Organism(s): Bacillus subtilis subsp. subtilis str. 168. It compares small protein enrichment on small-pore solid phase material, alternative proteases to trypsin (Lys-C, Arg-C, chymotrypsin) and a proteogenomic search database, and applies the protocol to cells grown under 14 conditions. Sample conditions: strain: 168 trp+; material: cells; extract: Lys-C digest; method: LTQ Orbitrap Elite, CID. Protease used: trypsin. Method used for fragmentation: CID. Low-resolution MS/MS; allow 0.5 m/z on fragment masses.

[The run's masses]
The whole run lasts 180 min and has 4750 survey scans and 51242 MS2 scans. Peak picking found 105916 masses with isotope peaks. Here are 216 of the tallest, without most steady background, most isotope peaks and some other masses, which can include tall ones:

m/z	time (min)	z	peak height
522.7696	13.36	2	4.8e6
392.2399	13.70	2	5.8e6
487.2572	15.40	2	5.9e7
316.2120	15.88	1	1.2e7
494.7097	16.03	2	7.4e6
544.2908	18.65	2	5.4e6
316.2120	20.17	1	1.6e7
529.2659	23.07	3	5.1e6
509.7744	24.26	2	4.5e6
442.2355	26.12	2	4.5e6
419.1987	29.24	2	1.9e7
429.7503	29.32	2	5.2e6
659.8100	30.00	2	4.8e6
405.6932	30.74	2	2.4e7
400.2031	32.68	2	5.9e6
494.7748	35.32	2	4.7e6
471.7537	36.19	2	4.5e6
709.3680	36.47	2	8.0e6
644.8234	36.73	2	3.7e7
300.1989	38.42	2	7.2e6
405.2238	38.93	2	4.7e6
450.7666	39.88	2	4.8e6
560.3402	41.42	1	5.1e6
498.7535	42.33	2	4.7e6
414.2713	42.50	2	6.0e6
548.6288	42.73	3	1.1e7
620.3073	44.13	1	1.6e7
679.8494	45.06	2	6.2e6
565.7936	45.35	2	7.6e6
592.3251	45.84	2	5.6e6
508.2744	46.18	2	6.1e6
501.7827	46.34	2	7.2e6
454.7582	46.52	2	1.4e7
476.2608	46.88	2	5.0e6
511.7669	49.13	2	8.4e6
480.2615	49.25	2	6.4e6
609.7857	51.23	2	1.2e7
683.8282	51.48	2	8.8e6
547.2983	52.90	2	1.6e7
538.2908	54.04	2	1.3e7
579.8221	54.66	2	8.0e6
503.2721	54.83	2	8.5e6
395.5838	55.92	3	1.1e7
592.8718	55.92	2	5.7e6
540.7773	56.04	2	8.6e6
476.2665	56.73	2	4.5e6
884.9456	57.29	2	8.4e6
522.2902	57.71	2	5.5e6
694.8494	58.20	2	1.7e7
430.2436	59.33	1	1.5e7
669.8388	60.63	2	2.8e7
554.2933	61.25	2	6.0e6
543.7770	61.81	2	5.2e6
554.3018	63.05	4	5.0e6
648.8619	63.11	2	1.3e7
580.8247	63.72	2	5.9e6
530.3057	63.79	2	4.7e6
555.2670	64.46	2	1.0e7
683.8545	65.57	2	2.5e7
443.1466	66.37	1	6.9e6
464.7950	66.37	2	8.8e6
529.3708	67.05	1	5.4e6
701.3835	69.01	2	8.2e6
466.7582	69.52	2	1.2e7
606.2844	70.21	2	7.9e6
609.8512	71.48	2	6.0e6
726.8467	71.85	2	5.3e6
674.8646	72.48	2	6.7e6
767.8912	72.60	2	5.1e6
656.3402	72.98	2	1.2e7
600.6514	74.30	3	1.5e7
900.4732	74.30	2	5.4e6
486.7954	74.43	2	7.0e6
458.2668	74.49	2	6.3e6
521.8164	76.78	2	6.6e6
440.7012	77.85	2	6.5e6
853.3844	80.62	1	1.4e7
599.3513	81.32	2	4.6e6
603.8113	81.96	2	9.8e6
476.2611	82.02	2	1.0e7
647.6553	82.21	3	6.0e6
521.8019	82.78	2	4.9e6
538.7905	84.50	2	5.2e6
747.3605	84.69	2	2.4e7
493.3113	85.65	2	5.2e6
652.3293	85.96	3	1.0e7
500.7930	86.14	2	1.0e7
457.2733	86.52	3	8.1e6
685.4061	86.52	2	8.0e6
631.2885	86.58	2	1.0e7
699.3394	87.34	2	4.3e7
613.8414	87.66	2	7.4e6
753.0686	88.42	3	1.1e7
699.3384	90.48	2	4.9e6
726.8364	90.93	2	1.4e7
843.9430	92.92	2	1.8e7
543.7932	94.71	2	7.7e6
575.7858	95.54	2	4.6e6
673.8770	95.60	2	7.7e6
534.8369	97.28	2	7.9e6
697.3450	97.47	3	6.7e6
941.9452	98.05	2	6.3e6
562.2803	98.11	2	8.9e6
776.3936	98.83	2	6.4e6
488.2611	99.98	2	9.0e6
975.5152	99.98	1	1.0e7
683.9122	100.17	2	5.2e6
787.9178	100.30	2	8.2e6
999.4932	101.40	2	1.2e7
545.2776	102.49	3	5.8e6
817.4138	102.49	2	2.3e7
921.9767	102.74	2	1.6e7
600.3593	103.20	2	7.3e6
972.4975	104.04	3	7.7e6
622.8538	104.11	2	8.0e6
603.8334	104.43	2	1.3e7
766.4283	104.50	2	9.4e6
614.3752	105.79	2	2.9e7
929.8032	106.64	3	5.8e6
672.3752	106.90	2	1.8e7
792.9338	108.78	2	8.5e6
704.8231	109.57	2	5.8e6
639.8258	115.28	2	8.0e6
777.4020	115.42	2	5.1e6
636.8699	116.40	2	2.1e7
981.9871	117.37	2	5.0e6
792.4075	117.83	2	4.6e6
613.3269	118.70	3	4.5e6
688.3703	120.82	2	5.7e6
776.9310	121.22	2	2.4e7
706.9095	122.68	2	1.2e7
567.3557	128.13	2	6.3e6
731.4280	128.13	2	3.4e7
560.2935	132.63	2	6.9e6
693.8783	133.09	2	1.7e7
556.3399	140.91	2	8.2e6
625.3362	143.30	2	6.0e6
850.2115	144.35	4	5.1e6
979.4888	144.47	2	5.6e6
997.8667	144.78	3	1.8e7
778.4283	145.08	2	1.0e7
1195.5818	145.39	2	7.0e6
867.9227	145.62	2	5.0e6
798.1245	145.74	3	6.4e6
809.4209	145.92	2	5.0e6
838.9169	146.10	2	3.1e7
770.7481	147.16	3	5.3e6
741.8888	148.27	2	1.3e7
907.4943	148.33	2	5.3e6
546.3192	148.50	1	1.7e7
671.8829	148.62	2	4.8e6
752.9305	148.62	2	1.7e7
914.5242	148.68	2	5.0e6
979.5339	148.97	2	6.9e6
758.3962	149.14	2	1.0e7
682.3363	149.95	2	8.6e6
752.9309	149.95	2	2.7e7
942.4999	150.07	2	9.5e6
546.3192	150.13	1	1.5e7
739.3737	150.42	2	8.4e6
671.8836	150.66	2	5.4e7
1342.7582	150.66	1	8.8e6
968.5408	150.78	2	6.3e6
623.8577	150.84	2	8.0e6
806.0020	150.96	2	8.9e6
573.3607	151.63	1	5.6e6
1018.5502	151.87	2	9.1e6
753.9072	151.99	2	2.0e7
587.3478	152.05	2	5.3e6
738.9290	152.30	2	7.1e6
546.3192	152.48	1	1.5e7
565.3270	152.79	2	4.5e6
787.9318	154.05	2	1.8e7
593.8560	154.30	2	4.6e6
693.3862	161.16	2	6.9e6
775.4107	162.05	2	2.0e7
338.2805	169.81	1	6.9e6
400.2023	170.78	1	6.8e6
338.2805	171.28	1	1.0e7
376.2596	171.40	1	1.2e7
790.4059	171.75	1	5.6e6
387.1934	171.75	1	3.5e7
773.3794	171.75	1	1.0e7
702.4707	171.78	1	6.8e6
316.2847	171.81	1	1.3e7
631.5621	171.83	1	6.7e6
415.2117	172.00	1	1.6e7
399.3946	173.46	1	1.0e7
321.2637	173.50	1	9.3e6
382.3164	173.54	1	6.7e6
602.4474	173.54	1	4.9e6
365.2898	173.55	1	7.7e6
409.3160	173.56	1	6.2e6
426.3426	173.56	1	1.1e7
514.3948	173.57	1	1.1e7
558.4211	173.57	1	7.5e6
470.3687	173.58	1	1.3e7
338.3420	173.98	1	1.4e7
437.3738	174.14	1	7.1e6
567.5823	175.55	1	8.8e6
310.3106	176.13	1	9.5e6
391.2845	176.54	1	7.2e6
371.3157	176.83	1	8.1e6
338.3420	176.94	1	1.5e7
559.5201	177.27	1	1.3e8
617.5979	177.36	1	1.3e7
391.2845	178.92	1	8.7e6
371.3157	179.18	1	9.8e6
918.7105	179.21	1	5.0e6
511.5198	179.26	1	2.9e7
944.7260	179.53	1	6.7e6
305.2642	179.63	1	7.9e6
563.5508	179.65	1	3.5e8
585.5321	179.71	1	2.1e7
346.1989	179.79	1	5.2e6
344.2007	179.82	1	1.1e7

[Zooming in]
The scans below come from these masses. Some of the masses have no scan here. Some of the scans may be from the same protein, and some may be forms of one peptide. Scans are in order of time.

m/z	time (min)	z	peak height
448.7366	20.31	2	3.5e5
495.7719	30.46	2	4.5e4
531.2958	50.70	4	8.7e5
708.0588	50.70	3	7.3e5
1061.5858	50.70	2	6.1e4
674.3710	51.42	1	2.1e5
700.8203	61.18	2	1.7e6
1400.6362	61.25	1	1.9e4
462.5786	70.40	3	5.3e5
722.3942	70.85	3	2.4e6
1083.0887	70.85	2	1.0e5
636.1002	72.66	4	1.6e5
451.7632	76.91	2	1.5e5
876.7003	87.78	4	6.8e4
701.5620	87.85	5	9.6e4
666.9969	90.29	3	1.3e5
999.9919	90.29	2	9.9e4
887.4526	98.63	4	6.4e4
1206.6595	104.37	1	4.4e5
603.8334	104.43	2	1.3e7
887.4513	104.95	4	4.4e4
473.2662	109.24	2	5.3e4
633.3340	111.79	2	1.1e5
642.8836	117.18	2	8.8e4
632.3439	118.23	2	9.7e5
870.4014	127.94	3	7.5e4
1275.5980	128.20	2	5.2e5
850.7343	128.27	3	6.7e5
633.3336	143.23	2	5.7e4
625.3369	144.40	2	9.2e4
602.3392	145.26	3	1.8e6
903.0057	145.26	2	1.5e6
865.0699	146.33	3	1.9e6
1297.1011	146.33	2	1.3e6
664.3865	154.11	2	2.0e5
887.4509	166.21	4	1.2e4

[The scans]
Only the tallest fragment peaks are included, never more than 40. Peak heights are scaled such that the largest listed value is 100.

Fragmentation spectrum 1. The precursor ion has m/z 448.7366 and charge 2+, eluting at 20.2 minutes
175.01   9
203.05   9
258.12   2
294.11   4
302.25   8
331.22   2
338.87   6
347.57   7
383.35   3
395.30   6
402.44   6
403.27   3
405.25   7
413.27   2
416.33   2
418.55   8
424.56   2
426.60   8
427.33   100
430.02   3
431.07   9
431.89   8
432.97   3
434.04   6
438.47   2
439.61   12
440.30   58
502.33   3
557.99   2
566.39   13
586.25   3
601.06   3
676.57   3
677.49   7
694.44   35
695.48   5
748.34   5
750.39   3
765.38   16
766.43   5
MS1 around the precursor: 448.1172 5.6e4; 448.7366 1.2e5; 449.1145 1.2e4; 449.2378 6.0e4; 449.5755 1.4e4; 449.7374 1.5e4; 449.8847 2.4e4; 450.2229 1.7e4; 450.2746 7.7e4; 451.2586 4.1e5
Interpreted peaks:
294.11	y2
395.30	y3
566.39	y4
694.44	y5
765.38	y6
383.35	y6(2+)
203.05	b2
331.22	b3
502.33	b4
302.25	b5(2+)
750.39	b6
677.49	y5-NH3
586.25	b5-NH3
175.01	a2
439.61	precursor-H2O(2+)
695.48	y5 M+1
766.43	y6 M+1
Top hit: MAQK[Carbamyl]TFK, fairly high
From: Phosphocarrier protein HPr (ptsH, P08877)

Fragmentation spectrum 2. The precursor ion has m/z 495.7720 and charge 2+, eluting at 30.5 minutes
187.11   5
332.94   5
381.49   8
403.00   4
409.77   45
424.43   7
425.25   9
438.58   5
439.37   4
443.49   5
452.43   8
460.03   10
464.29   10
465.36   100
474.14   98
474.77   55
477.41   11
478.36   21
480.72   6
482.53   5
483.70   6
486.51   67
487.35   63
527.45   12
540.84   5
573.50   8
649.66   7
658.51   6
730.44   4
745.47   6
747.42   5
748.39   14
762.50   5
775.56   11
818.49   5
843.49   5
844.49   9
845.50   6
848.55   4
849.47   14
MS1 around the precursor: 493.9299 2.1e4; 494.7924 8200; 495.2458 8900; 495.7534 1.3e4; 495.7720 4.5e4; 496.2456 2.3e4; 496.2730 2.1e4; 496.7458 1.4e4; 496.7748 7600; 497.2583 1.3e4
Interpreted peaks:
527.45	y5
332.94	y6(2+)
381.49	y7(2+)
818.49	y8
409.77	y8(2+)
464.29	b4
745.47	b7
844.49	b8
486.51	precursor-H2O(2+)
845.50	b8 M+1
Top hit: [Carbamyl]-EGPHPAIVK, medium
From: Cephalosporin-C deacetylase (cah, P94388), if the peptide is right

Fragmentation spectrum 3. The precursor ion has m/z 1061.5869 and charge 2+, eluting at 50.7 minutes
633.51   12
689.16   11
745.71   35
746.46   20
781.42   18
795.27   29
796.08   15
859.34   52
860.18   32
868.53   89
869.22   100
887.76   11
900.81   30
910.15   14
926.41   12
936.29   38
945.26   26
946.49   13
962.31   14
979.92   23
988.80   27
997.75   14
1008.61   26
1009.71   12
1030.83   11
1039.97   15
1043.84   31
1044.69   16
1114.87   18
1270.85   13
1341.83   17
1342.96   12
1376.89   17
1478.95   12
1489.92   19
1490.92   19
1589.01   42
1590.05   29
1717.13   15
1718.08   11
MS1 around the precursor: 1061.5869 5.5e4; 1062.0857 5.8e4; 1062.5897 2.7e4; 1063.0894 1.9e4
Interpreted peaks:
633.51	y6
1114.87	y11
1270.85	y12
1341.83	y13
1478.95	y14
868.53	y17(2+)
926.41	y18(2+)
781.42	b8
1008.61	b10
1376.89	b14
689.16	b14(2+)
1489.92	b15
745.71	b15(2+)
1589.01	b16
795.27	b16(2+)
1717.13	b17
859.34	b17(2+)
945.26	b19(2+)
988.80	b20(2+)
1009.71	b10 M+1
1342.96	y13 M+1
1490.92	b15 M+1
1590.05	b16 M+1
1718.08	b17 M+1
Top hit: VTADSGIHARPATVLVQTASK, high
From: Phosphocarrier protein HPr (ptsH, P08877)

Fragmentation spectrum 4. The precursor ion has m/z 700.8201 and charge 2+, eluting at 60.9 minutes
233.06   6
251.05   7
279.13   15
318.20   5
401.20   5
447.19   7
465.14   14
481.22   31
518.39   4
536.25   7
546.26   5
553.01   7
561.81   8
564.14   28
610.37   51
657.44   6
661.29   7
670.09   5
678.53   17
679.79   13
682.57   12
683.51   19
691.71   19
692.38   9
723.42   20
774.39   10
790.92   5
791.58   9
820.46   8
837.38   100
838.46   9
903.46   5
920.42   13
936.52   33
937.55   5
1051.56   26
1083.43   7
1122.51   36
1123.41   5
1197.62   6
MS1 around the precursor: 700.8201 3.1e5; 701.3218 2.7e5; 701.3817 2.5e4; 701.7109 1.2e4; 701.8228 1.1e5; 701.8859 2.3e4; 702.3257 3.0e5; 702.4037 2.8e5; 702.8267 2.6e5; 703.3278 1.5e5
Interpreted peaks:
318.20	y3
481.22	y4
610.37	y5
723.42	y6
837.38	y7
936.52	y8
1051.56	y9
1122.51	y10
561.81	y10(2+)
279.13	b2
465.14	b4
564.14	b5
678.53	b6
791.58	b7
920.42	b8
1083.43	b9
1197.62	b10
820.46	y7-NH3
553.01	y10-H2O(2+)
447.19	b4-H2O
546.26	b5-H2O
661.29	b6-NH3
774.39	b7-NH3
903.46	b8-NH3
251.05	a2
536.25	a5
691.71	precursor-H2O(2+)
838.46	y7 M+1
937.55	y8 M+1
1123.41	y10 M+1
Top hit: YDADVNLEYNGK, high
From: Phosphocarrier protein HPr (ptsH, P08877)

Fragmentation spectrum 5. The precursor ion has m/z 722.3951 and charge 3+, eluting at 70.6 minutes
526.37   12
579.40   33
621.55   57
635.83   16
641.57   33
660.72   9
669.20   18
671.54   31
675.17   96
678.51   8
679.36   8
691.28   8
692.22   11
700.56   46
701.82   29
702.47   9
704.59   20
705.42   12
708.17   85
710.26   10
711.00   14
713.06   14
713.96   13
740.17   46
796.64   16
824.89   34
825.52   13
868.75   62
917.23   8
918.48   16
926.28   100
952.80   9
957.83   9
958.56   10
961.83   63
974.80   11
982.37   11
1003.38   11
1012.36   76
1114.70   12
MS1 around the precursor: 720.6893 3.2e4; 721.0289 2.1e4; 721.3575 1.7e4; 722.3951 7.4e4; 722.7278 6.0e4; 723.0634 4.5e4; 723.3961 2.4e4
Against scan 3, this peptide measures about 43.00 Da heavier. Recurring here: that scan's y11, y17(2+) and y18(2+). Moved by the same mass, divided by the ion's charge: that scan's b14(2+) to 710.26.
Interpreted peaks:
1114.70	y11
635.83	y12(2+)
671.54	y13(2+)
740.17	y14(2+)
796.64	y15(2+)
824.89	y16(2+)
868.75	y17(2+)
579.40	y17(3+)
926.28	y18(2+)
961.83	y19(2+)
641.57	y19(3+)
1012.36	y20(2+)
675.17	y20(3+)
526.37	b10(2+)
660.72	b13(2+)
710.26	b14(2+)
Top hit: [Carbamyl]-VTADSGIHARPATVLVQTASK, fairly high
From: Phosphocarrier protein HPr (ptsH, P08877)

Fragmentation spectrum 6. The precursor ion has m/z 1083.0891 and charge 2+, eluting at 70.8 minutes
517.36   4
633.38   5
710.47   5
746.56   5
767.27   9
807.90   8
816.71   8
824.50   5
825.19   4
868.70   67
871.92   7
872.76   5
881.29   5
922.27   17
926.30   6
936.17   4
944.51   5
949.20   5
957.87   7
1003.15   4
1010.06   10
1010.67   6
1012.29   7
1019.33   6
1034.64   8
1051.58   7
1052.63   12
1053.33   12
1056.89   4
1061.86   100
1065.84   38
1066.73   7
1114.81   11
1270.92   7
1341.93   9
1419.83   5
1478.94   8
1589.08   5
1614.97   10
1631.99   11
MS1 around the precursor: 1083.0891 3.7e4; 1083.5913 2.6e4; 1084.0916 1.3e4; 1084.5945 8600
Same neutral mass as scan 5, in a different charge state and at about the same time. Recurring here: that scan's b14(2+), y11, y16(2+), y17(2+), y18(2+) and y20(2+).
Interpreted peaks:
633.38	y6
746.56	y7
1114.81	y11
1270.92	y12
1341.93	y13
1478.94	y14
825.19	y16(2+)
868.70	y17(2+)
926.30	y18(2+)
1012.29	y20(2+)
824.50	b8
1051.58	b10
1419.83	b14
710.47	b14(2+)
767.27	b15(2+)
1631.99	b16
1010.06	b20(2+)
1003.15	y20-H2O(2+)
1034.64	b10-NH3
1614.97	b16-NH3
922.27	b18-H2O(2+)
Top hit: [Carbamyl]-VTADSGIHARPATVLVQTASK, fairly high
From: Phosphocarrier protein HPr (ptsH, P08877)

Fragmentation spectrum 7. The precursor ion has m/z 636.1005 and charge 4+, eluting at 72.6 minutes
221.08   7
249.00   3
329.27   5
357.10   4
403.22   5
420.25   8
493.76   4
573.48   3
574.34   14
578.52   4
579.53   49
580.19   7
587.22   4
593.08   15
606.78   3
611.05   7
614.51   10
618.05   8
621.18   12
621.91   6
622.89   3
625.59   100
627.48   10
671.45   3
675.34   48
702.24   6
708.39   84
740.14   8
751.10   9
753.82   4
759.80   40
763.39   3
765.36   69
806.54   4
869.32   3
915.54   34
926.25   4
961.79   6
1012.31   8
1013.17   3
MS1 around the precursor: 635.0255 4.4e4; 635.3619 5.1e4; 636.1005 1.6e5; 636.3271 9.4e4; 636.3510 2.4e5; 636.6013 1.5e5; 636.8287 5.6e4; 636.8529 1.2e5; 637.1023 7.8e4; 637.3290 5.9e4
Interpreted peaks:
671.45	y13(2+)
740.14	y14(2+)
493.76	y14(3+)
579.53	y17(3+)
926.25	y18(2+)
961.79	y19(2+)
1012.31	y20(2+)
675.34	y20(3+)
708.39	y21(3+)
751.10	y22(3+)
420.25	b3
806.54	b7
403.22	b3-NH3
627.48	b12-H2O(2+) or y12-NH3(2+)
Top hit: [Carbamyl]-TFKVTADSGIHARPATVLVQTASK, very low / TFK[Carbamyl]VTADSGIHARPATVLVQTASK, very low
The fragments leave the site open.
From: Phosphocarrier protein HPr (ptsH, P08877), if the peptide is right

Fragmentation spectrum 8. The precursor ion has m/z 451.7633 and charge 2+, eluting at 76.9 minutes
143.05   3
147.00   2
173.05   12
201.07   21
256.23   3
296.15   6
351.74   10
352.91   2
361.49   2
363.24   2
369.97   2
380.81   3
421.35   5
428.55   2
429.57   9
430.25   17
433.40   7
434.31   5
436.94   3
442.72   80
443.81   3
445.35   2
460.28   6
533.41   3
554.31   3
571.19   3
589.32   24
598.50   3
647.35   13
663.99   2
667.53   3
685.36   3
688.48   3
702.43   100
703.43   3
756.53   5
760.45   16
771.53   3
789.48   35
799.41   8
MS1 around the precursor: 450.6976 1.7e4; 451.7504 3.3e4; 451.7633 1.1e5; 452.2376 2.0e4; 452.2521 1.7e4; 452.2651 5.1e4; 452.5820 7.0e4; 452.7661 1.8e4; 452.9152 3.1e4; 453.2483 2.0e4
Interpreted peaks:
147.00	y1
460.28	y4
589.32	y5
702.43	y6
351.74	y6(2+)
789.48	y7
201.07	b2
756.53	b7
296.15	b3-H2O
554.31	b5-H2O
173.05	a2
442.72	precursor-H2O(2+)
703.43	y6 M+1
Top hit: LSLEELAK, high
From: Cephalosporin-C deacetylase (cah, P94388)

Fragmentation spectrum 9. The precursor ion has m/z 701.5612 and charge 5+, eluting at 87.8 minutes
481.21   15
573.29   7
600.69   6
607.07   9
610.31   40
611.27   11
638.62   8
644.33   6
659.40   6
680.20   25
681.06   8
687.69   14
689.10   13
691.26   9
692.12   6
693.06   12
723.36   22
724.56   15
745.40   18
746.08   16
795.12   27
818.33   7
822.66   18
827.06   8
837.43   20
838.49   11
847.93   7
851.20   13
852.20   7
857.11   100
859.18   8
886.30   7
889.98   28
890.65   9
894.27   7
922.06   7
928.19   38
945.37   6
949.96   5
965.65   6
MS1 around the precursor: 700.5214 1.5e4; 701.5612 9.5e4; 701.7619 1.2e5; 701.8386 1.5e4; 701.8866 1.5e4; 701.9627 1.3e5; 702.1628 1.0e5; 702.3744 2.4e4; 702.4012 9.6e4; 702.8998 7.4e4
Against scan 3, the neutral mass is about 1381.61 Da heavier. The peaks in common include scan 3's b14(2+), b15(2+) and b17(2+).
Interpreted peaks:
481.21	y4
610.31	y5
723.36	y6
837.43	y7
644.33	b7
689.10	b14(2+)
745.40	b15(2+)
859.18	b17(2+)
857.11	b25(3+)
889.98	b26(3+)
928.19	b27(3+)
795.12	b16(2+) or b23(3+)
611.27	y5 M+1
838.49	y7 M+1
Top hit: VTADSGIHARPATVLVQTASKYDADVNLEYNGK, fairly high
From: Phosphocarrier protein HPr (ptsH, P08877)

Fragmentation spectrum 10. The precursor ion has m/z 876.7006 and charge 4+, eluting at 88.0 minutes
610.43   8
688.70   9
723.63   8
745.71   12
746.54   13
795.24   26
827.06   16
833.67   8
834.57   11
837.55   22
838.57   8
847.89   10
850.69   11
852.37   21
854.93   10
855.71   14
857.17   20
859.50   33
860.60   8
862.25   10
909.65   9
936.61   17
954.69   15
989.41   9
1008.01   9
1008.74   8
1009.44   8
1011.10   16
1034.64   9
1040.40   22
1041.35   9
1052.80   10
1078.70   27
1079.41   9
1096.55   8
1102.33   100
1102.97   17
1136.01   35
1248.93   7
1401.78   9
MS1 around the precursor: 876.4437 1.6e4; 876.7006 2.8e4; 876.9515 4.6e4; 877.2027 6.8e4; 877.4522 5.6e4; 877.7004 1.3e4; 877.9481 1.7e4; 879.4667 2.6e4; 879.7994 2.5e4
Same neutral mass as scan 9, at another charge and at about the same time. Shared peaks include scan 9's b15(2+), b25(3+), y5, y6 and y7.
Interpreted peaks:
610.43	y5
723.63	y6
837.55	y7
936.61	y8
1008.01	y18(2+)
1248.93	y23(2+)
1011.10	y28(3+)
1078.70	y30(3+)
1102.33	y31(3+)
1136.01	y32(3+)
852.37	b9
745.71	b15(2+)
909.65	b18(2+)
1052.80	b21(2+)
857.17	b25(3+)
834.57	b9-H2O
795.24	b16(2+) or b23(3+)
838.57	y7 M+1
Top hit: VTADSGIHARPATVLVQTASKYDADVNLEYNGK, fairly high
From: Phosphocarrier protein HPr (ptsH, P08877)

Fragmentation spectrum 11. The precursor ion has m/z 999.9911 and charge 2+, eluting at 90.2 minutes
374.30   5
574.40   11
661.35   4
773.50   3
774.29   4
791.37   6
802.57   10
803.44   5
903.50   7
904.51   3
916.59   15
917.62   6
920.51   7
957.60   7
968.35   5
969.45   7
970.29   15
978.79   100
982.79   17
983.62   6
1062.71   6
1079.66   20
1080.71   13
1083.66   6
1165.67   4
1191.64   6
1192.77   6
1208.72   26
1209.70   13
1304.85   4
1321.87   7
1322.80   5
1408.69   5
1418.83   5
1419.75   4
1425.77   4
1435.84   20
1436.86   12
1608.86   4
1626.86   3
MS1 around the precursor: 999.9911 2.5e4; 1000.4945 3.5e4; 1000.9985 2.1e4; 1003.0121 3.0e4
Compared with scan 4, this peptide measures about 598.34 Da heavier. The peaks in common include that scan's b7, b8 and b9. Moved by the same mass: scan 4's y3 to 916.59 (y8 here), y4 to 1079.66 (y9 here), y5 to 1208.72 (y10 here), y6 to 1321.87 (y11 here), y7 to 1435.84 (y12 here).
Interpreted peaks:
374.30	y3
574.40	y5
802.57	y7
916.59	y8
1079.66	y9
1208.72	y10
1321.87	y11
1435.84	y12
791.37	b7
920.51	b8
1083.66	b9
1425.77	b12
1062.71	y9-NH3
1191.64	y10-NH3
1304.85	y11-NH3
1418.83	y12-NH3
661.35	b6-NH3
773.50	b7-H2O
774.29	b7-NH3
903.50	b8-NH3
1408.69	b12-NH3
1608.86	b14-NH3
803.44	y7 M+1
904.51	b8-NH3 M+1
917.62	y8 M+1
1080.71	y9 M+1
1209.70	y10 M+1
1322.80	y11 M+1
1419.75	y12-NH3 M+1
1436.86	y12 M+1
Top hit: YDADVNLEYNGK[Carbamyl]TVNLK, fairly high
From: Phosphocarrier protein HPr (ptsH, P08877)

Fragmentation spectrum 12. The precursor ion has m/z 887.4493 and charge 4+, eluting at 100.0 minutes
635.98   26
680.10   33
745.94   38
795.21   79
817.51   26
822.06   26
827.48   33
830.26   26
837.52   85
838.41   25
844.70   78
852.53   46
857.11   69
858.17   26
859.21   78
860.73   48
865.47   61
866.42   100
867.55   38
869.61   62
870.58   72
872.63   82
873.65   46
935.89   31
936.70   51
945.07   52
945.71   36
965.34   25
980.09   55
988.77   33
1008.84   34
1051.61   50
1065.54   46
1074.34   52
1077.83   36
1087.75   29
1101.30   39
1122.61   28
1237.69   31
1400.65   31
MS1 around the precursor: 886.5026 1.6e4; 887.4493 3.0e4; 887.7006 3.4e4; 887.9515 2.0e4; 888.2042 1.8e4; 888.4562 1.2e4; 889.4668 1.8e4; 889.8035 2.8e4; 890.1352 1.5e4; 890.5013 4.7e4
Interpreted peaks:
837.52	y7
936.70	y8
1051.61	y9
1122.61	y10
1237.69	y11
1400.65	y12
830.26	y14(2+)
852.53	b9
795.21	b16(2+)
859.21	b17(2+)
945.07	b19(2+)
988.77	b20(2+)
1074.34	b21(2+)
1087.75	b11-H2O
838.41	y7 M+1
Top hit: VTADSGIHARPATVLVQTASK[Carbamyl]YDADVNLEYNGK, low
From: Phosphocarrier protein HPr (ptsH, P08877), if the peptide is right

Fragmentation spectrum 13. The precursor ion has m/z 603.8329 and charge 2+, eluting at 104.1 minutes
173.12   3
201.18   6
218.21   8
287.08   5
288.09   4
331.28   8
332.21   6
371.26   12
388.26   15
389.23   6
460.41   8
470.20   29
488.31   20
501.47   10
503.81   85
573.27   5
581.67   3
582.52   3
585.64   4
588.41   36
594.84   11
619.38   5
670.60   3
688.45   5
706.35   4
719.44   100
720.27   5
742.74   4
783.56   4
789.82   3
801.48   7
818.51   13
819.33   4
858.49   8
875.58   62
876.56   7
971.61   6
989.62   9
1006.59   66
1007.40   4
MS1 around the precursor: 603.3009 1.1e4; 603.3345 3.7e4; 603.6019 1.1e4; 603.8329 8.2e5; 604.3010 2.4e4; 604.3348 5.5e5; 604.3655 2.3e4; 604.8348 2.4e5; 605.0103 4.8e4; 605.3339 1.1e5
Interpreted peaks:
218.21	y2
331.28	y3
388.26	y4
501.47	y5
588.41	y6
719.44	y7
818.51	y8
875.58	y9
1006.59	y10
503.81	y10(2+)
332.21	b3
389.23	b4
488.31	b5
619.38	b6
706.35	b7
989.62	b10
470.20	b5-H2O
688.45	b7-H2O
971.61	b10-H2O
173.12	a2
460.41	a5
371.26	b4-H2O or y4-NH3
594.84	precursor-H2O(2+)
720.27	y7 M+1
1007.40	y10 M+1
Top hit: SIMGVMSLGIAK, high
From: Phosphocarrier protein HPr (ptsH, P08877)

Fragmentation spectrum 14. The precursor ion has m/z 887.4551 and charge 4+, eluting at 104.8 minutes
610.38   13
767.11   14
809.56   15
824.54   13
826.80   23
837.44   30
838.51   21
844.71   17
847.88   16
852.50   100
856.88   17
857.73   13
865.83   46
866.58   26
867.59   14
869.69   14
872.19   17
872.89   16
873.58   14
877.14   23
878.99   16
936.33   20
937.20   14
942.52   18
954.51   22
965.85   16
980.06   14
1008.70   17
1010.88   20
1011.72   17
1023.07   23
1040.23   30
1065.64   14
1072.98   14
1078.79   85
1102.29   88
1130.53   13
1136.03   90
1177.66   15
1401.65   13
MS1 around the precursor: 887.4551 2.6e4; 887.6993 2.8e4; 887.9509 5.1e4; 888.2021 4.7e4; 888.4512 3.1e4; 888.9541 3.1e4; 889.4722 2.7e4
Interpreted peaks: none
Top hit: no reliable match

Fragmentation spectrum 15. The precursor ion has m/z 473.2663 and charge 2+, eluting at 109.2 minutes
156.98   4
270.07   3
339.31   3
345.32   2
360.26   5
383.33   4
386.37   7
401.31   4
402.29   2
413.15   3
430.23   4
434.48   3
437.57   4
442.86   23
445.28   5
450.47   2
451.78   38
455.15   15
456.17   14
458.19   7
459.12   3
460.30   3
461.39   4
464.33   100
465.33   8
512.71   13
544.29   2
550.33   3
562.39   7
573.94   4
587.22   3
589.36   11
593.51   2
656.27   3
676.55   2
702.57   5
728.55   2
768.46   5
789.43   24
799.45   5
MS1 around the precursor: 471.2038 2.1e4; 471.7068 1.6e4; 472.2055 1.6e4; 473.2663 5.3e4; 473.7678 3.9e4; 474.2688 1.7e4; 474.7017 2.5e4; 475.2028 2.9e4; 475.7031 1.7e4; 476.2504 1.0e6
Against scan 8, the neutral mass is about 43.01 Da heavier. Recurring here: that scan's y4, y5, y6 and y7. Moved by the same mass: that scan's b7 to 799.45.
Interpreted peaks:
460.30	y4
589.36	y5
702.57	y6
789.43	y7
156.98	b1
728.55	b6
799.45	b7
339.31	b3-H2O
464.33	precursor-H2O(2+)
Top hit: [Carbamyl]-LSLEELAK, fairly high
From: Cephalosporin-C deacetylase (cah, P94388)

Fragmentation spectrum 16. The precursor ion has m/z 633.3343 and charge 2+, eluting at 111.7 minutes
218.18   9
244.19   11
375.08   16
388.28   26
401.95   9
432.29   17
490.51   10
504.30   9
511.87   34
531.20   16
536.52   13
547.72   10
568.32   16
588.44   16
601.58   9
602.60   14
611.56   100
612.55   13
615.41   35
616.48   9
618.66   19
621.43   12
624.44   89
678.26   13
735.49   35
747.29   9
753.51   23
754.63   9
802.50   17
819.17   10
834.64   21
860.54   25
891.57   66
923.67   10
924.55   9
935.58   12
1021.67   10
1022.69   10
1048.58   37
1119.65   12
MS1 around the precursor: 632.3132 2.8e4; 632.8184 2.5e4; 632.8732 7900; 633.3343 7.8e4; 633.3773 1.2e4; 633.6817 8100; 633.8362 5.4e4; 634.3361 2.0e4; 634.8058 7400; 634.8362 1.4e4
Against scan 13, this peptide measures about 59.00 Da heavier. The peaks in common include that scan's y2, y4 and y6. Moved by the same mass: scan 13's b6 to 678.26, b10 to 1048.58.
Interpreted peaks:
218.18	y2
388.28	y4
588.44	y6
735.49	y7
834.64	y8
891.57	y9
1022.69	y10
511.87	y10(2+)
568.32	y11(2+)
244.19	b2
432.29	b4
531.20	b5
678.26	b6
935.58	b9
1048.58	b10
1119.65	b11
747.29	b7-H2O
860.54	b8-H2O
624.44	precursor-H2O(2+)
Top hit: [Carbamyl]-SIMGVM[Oxidation]SLGIAK, fairly high
From: Phosphocarrier protein HPr (ptsH, P08877)

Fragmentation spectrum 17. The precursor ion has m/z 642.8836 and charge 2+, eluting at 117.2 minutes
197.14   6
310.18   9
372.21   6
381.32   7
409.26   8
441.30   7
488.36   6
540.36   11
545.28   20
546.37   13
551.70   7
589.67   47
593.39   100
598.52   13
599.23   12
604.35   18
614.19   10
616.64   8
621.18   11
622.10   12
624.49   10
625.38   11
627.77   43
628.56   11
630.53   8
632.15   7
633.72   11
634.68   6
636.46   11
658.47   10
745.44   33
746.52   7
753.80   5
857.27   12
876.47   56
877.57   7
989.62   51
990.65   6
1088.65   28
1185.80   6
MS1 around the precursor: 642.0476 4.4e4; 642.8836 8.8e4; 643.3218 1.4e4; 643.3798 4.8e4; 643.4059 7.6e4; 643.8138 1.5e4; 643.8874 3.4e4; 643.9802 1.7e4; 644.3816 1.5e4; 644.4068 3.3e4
Interpreted peaks:
488.36	y4
545.28	y5
658.47	y6
745.44	y7
876.47	y8
989.62	y9
1088.65	y10
1185.80	y11
593.39	y11(2+)
197.14	b2
409.26	b4
540.36	b5
381.32	a4
633.72	precursor-H2O(2+)
746.52	y7 M+1
877.57	y8 M+1
990.65	y9 M+1
Top hit: VPVLMSIGLIDK, high
From: Cephalosporin-C deacetylase (cah, P94388)

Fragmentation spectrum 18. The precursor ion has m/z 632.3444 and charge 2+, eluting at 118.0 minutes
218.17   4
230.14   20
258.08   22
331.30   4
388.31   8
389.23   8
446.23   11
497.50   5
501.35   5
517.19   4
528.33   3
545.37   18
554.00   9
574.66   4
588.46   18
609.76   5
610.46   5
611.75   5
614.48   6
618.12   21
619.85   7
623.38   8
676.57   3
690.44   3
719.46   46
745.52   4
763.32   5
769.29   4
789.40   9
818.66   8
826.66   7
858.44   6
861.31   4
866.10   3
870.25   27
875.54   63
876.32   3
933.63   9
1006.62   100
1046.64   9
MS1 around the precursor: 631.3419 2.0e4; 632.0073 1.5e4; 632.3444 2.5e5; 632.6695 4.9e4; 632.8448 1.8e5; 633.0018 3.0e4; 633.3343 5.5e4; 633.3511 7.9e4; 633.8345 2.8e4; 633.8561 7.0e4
Relative to scan 13, the neutral mass is about 57.02 Da heavier. Recurring here: scan 13's y3, y4, y5, y6, y7, y8, y9 and y10. Shifted by that mass: that scan's b3 to 389.23, b4 to 446.23, b5 to 545.37, b7 to 763.32, b10 to 1046.64.
Interpreted peaks:
218.17	y2
331.30	y3
388.31	y4
501.35	y5
588.46	y6
719.46	y7
818.66	y8
875.54	y9
1006.62	y10
258.08	b2
389.23	b3
446.23	b4
545.37	b5
763.32	b7
933.63	b9
1046.64	b10
528.33	b5-NH3
745.52	b7-H2O
230.14	a2
623.38	precursor-H2O(2+)
Top hit: [Carbamidomethyl]-SIMGVMSLGIAK, low
From: Phosphocarrier protein HPr (ptsH, P08877), if the peptide is right

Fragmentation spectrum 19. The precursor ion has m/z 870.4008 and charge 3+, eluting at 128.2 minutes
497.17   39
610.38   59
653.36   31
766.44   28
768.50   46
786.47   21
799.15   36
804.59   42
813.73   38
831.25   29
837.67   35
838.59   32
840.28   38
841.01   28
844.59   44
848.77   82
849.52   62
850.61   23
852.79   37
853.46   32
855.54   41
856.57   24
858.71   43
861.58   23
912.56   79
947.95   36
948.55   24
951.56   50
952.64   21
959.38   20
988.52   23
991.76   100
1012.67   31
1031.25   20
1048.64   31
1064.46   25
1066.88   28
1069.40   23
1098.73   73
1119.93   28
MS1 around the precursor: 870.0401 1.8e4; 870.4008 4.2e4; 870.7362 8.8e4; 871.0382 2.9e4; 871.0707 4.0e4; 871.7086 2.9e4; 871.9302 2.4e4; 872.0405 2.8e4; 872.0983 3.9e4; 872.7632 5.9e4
Interpreted peaks: none
Top hit: none found

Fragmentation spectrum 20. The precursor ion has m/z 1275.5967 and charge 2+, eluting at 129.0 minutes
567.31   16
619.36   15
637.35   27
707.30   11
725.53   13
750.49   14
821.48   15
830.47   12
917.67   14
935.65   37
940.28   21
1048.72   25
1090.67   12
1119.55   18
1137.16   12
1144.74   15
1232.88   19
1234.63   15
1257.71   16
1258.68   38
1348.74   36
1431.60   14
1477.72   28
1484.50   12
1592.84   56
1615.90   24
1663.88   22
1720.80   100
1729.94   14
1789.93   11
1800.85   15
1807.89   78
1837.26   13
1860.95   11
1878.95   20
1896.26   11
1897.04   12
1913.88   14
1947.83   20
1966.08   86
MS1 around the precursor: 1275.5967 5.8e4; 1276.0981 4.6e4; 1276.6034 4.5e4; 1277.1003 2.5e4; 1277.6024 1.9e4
Interpreted peaks:
637.35	y5
750.49	y6
821.48	y7
935.65	y8
1048.72	y9
1119.55	y10
1234.63	y11
1348.74	y12
1477.72	y13
1592.84	y14
1663.88	y15
1720.80	y16
1807.89	y17
1878.95	y18
940.28	y18(2+)
1966.08	y19
1090.67	y21(2+)
830.47	b9
1431.60	b15
1615.90	b17
1729.94	b18
1800.85	b19
1913.88	b20
619.36	y5-H2O
1789.93	y17-H2O
1860.95	y18-H2O
567.31	b6-H2O
725.53	b8-H2O
Top hit: GAEITISASGADENDALNALEETMK, high
From: Phosphocarrier protein HPr (ptsH, P08877)

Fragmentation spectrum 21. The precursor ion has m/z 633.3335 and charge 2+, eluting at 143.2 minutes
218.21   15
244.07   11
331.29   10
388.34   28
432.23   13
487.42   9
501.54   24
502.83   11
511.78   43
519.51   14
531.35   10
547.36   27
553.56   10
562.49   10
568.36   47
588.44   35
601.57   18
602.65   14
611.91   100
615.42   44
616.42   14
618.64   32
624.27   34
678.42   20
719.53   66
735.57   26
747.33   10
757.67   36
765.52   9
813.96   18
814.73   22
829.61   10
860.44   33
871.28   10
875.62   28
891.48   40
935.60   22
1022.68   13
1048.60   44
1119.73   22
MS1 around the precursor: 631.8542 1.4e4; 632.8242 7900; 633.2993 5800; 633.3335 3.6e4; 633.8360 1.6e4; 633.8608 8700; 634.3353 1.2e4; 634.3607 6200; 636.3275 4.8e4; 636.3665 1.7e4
Same precursor as scan 16, but 32 min later. Recurring here: scan 16's y2, y4, y6, y7, y9, y10, y10(2+) and y11(2+).
Interpreted peaks:
218.21	y2
331.29	y3
388.34	y4
501.54	y5
588.44	y6
735.57	y7
891.48	y9
1022.68	y10
511.78	y10(2+)
568.36	y11(2+)
432.23	b4
531.35	b5
678.42	b6
765.52	b7
935.60	b9
1048.60	b10
1119.73	b11
502.83	y10-H2O(2+)
747.33	b7-H2O
860.44	b8-H2O
624.27	precursor-H2O(2+)
Top hit: [Carbamyl]-SIMGVM[Oxidation]SLGIAK, medium / [Carbamyl]-SIM[Oxidation]GVMSLGIAK, very low
The fragments leave the site open.
From: Phosphocarrier protein HPr (ptsH, P08877)

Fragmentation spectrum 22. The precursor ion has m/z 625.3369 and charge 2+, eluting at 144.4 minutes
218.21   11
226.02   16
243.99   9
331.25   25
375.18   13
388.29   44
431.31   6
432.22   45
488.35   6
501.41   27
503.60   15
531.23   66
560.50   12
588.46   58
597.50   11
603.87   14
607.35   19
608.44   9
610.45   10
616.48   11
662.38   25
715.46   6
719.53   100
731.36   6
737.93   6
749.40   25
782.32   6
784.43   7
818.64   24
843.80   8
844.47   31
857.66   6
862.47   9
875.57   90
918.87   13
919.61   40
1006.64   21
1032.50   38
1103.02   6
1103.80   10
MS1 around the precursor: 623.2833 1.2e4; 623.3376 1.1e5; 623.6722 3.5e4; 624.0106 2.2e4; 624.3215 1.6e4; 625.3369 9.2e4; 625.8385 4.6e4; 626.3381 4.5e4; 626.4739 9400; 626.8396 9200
Relative to scan 16, this peptide measures about 15.99 Da lighter. The peaks in common include that scan's b4, b5, y2, y4 and y6. Moved by the same mass: scan 16's b6 to 662.38, b9 to 919.61, b10 to 1032.50, y7 to 719.53, y8 to 818.64.
Interpreted peaks:
218.21	y2
331.25	y3
388.29	y4
501.41	y5
588.46	y6
719.53	y7
818.64	y8
875.57	y9
1006.64	y10
560.50	y11(2+)
375.18	b3
432.22	b4
531.23	b5
662.38	b6
749.40	b7
862.47	b8
919.61	b9
1032.50	b10
857.66	y9-H2O
731.36	b7-H2O
844.47	b8-H2O
616.48	precursor-H2O(2+)
Top hit: [Carbamyl]-SIMGVMSLGIAK, fairly high
From: Phosphocarrier protein HPr (ptsH, P08877)

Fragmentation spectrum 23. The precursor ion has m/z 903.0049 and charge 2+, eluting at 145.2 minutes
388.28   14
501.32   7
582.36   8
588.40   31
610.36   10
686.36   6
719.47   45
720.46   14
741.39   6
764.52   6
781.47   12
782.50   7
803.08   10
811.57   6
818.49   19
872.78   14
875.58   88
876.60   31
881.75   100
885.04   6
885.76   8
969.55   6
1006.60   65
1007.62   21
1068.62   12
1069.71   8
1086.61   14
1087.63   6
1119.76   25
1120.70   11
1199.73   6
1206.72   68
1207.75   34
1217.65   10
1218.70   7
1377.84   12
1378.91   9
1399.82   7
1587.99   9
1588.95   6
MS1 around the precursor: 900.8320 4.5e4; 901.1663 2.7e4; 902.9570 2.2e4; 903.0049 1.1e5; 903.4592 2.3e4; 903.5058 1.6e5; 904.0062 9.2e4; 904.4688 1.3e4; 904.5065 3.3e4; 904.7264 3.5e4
Compared with scan 22, this peptide measures about 555.34 Da heavier. The peaks in common include scan 22's y4, y5, y6, y7, y8, y9 and y10. Shifted by that mass: scan 22's b5 to 1086.61 (b10 here), b6 to 1217.65 (b11 here), b10 to 1587.99 (b15 here).
Interpreted peaks:
388.28	y4
501.32	y5
588.40	y6
719.47	y7
818.49	y8
875.58	y9
1006.60	y10
1119.76	y11
1206.72	y12
1377.84	y13
803.08	y15(2+)
686.36	b6
1086.61	b10
1217.65	b11
1587.99	b15
582.36	b5-NH3
781.47	b7-H2O
969.55	b9-H2O
1068.62	b10-H2O
1199.73	b11-H2O
1399.82	b13-H2O
720.46	y7 M+1
876.60	y9 M+1
1007.62	y10 M+1
1069.71	b10-H2O M+1
1087.63	b10 M+1
1120.70	y11 M+1
1207.75	y12 M+1
1218.70	b11 M+1
1378.91	y13 M+1
1588.95	b15 M+1
Top hit: TVNLK[Carbamyl]SIMGVMSLGIAK, fairly high
From: Phosphocarrier protein HPr (ptsH, P08877)

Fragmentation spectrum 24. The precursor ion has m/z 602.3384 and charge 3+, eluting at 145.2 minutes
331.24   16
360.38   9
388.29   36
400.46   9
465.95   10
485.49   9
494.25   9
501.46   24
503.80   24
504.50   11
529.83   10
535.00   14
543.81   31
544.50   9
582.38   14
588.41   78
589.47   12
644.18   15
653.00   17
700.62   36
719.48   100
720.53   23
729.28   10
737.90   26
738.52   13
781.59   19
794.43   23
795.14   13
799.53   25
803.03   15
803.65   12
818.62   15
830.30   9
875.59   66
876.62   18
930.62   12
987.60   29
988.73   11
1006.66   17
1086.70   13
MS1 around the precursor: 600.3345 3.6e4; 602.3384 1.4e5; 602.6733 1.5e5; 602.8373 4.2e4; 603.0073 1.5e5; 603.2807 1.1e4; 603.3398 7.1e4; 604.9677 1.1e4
The same neutral mass as scan 23, in a different charge state and at about the same time. Recurring here: scan 23's y4, y5, y6, y7, y8, y9, y10 and y15(2+).
Interpreted peaks:
331.24	y3
388.29	y4
501.46	y5
588.41	y6
719.48	y7
360.38	y7(2+)
818.62	y8
875.59	y9
1006.66	y10
503.80	y10(2+)
803.03	y15(2+)
799.53	b7
400.46	b7(2+)
930.62	b8
465.95	b8(2+)
987.60	b9
494.25	b9(2+)
1086.70	b10
543.81	b10(2+)
653.00	b12(2+)
737.90	b14(2+)
830.30	b16(2+)
582.38	b5-NH3
781.59	b7-H2O
485.49	b9-H2O(2+)
535.00	b10-H2O(2+)
700.62	b13-H2O(2+)
589.47	y6 M+1
720.53	y7 M+1
876.62	y9 M+1
988.73	b9 M+1
Top hit: TVNLK[Carbamyl]SIMGVMSLGIAK, medium / [Carbamyl]-TVNLKSIMGVMSLGIAK, very low
The fragments leave the site open.
From: Phosphocarrier protein HPr (ptsH, P08877)

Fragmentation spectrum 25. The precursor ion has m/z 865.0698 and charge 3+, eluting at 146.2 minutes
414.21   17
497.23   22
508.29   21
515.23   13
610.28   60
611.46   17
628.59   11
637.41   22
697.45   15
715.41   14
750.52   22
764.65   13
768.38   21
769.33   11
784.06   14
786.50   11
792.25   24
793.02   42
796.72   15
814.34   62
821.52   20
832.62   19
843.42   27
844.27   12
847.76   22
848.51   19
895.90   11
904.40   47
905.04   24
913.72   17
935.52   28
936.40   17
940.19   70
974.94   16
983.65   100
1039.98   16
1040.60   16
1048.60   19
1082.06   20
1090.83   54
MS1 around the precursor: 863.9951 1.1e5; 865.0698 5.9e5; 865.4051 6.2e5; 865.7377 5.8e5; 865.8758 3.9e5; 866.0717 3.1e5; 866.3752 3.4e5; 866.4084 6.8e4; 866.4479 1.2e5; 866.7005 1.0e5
Relative to scan 20, the neutral mass is about 43.01 Da heavier. The peaks in common include scan 20's y5, y6, y7, y8, y9, y18(2+) and y21(2+).
Interpreted peaks:
508.29	y4
637.41	y5
750.52	y6
821.52	y7
935.52	y8
1048.60	y9
832.62	y15(2+)
904.40	y17(2+)
940.19	y18(2+)
983.65	y19(2+)
1039.98	y20(2+)
1090.83	y21(2+)
414.21	b4
515.23	b5
715.41	b7
786.50	b8
497.23	b5-H2O
697.45	b7-H2O
768.38	b8-H2O
764.65	b16-H2O(2+)
913.72	b19-H2O(2+)
769.33	b8-H2O M+1
936.40	y8 M+1
Top hit: [Carbamyl]-GAEITISASGADENDALNALEETMK, fairly high
From: Phosphocarrier protein HPr (ptsH, P08877)

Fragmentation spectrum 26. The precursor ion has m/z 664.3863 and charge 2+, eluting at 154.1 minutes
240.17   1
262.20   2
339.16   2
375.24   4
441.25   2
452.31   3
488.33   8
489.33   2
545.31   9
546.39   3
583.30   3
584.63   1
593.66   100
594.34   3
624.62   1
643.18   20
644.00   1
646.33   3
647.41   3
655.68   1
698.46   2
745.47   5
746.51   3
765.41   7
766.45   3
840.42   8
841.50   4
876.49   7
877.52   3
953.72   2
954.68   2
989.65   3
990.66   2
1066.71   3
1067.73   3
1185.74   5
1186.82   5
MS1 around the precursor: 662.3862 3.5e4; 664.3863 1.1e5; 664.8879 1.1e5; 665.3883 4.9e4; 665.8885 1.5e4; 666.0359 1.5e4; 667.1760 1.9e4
Compared with scan 17, this peptide measures about 43.01 Da heavier. The peaks in common include scan 17's y4, y5, y7, y8, y9, y11 and y11(2+). Shifted by that mass: that scan's b2 to 240.17, b4 to 452.31, b5 to 583.30.
Interpreted peaks:
262.20	y2
375.24	y3
488.33	y4
545.31	y5
745.47	y7
876.49	y8
989.65	y9
1185.74	y11
593.66	y11(2+)
240.17	b2
339.16	b3
452.31	b4
583.30	b5
840.42	b8
953.72	b9
1066.71	b10
765.41	b7-H2O
489.33	y4 M+1
546.39	y5 M+1
841.50	b8 M+1
877.52	y8 M+1
990.66	y9 M+1
Top hit: [Carbamyl]-VPVLMSIGLIDK, fairly high
From: Cephalosporin-C deacetylase (cah, P94388)

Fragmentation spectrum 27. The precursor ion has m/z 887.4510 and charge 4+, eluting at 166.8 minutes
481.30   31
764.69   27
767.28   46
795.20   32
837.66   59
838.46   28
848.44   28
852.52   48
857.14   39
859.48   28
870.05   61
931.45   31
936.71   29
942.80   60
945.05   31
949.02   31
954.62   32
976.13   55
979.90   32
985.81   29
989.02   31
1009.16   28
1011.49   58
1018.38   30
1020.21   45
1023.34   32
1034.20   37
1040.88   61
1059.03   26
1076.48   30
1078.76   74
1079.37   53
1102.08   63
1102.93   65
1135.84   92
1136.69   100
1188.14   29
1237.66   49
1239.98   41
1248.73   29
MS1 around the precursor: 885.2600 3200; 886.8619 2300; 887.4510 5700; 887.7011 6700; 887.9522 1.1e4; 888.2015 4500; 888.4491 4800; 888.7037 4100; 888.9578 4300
Interpreted peaks:
481.30	y4
837.66	y7
1237.66	y11
1135.84	y20(2+)
852.52	b9
795.20	b16(2+)
945.05	b19(2+)
989.02	b20(2+)
1248.73	b24(2+)
Top hit: VTADSGIHARPATVLVQTASK[Carbamyl]YDADVNLEYNGK, very low
From: Phosphocarrier protein HPr (ptsH, P08877), if the peptide is right

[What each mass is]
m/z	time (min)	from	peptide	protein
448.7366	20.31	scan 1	MAQK[Carbamyl]TFK	ptsH
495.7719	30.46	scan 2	[Carbamyl]-EGPHPAIVK (uncertain)	cah, if the peptide is right
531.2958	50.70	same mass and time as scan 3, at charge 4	VTADSGIHARPATVLVQTASK	ptsH
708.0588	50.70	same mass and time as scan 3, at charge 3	VTADSGIHARPATVLVQTASK	ptsH
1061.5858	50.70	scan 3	VTADSGIHARPATVLVQTASK	ptsH
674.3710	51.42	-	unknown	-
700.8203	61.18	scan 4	YDADVNLEYNGK	ptsH
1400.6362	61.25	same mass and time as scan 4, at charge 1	YDADVNLEYNGK	ptsH
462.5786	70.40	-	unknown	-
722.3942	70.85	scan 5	[Carbamyl]-VTADSGIHARPATVLVQTASK	ptsH
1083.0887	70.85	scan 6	[Carbamyl]-VTADSGIHARPATVLVQTASK	ptsH
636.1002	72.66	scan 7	[Carbamyl]-TFKVTADSGIHARPATVLVQTASK (only a guess)	ptsH, if the peptide is right
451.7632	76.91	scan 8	LSLEELAK	cah
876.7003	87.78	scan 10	VTADSGIHARPATVLVQTASKYDADVNLEYNGK	ptsH
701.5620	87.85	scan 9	VTADSGIHARPATVLVQTASKYDADVNLEYNGK	ptsH
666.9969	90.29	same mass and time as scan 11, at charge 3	YDADVNLEYNGK[Carbamyl]TVNLK	ptsH
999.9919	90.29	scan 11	YDADVNLEYNGK[Carbamyl]TVNLK	ptsH
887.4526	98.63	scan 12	VTADSGIHARPATVLVQTASK[Carbamyl]YDADVNLEYNGK (only a guess)	ptsH, if the peptide is right
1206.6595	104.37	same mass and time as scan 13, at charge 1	SIMGVMSLGIAK	ptsH
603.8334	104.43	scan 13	SIMGVMSLGIAK	ptsH
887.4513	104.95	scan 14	unknown	-
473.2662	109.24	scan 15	[Carbamyl]-LSLEELAK	cah
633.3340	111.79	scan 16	[Carbamyl]-SIMGVM[Oxidation]SLGIAK	ptsH
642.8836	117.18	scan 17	VPVLMSIGLIDK	cah
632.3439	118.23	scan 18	[Carbamidomethyl]-SIMGVMSLGIAK (uncertain)	ptsH, if the peptide is right
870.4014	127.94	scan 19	unknown	-
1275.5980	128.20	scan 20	GAEITISASGADENDALNALEETMK	ptsH
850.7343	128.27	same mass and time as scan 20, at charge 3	GAEITISASGADENDALNALEETMK	ptsH
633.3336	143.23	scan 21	[Carbamyl]-SIMGVM[Oxidation]SLGIAK (site uncertain)	ptsH
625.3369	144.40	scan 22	[Carbamyl]-SIMGVMSLGIAK	ptsH
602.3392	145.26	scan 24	TVNLK[Carbamyl]SIMGVMSLGIAK (site uncertain)	ptsH
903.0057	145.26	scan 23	TVNLK[Carbamyl]SIMGVMSLGIAK	ptsH
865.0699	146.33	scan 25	[Carbamyl]-GAEITISASGADENDALNALEETMK	ptsH
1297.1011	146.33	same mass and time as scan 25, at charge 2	[Carbamyl]-GAEITISASGADENDALNALEETMK	ptsH
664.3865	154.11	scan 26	[Carbamyl]-VPVLMSIGLIDK	cah
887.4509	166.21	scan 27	VTADSGIHARPATVLVQTASK[Carbamyl]YDADVNLEYNGK (only a guess)	ptsH, if the peptide is right

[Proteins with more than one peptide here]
- Scans 1, 3, 4, 5, 6, 9, 10, 11, 13, 16, 20, 21, 22, 23, 24 and 25: 8 peptides of Phosphocarrier protein HPr (ptsH, P08877). These scans cover residues 1-82 of its 88 residues. Scans 7, 12, 18 and 27 may belong here too.
- Scans 8, 15, 17 and 26: 2 peptides of Cephalosporin-C deacetylase (cah, P94388). These scans cover residues 30-37 and 259-270 of its 318 residues. Scan 2 may belong here too.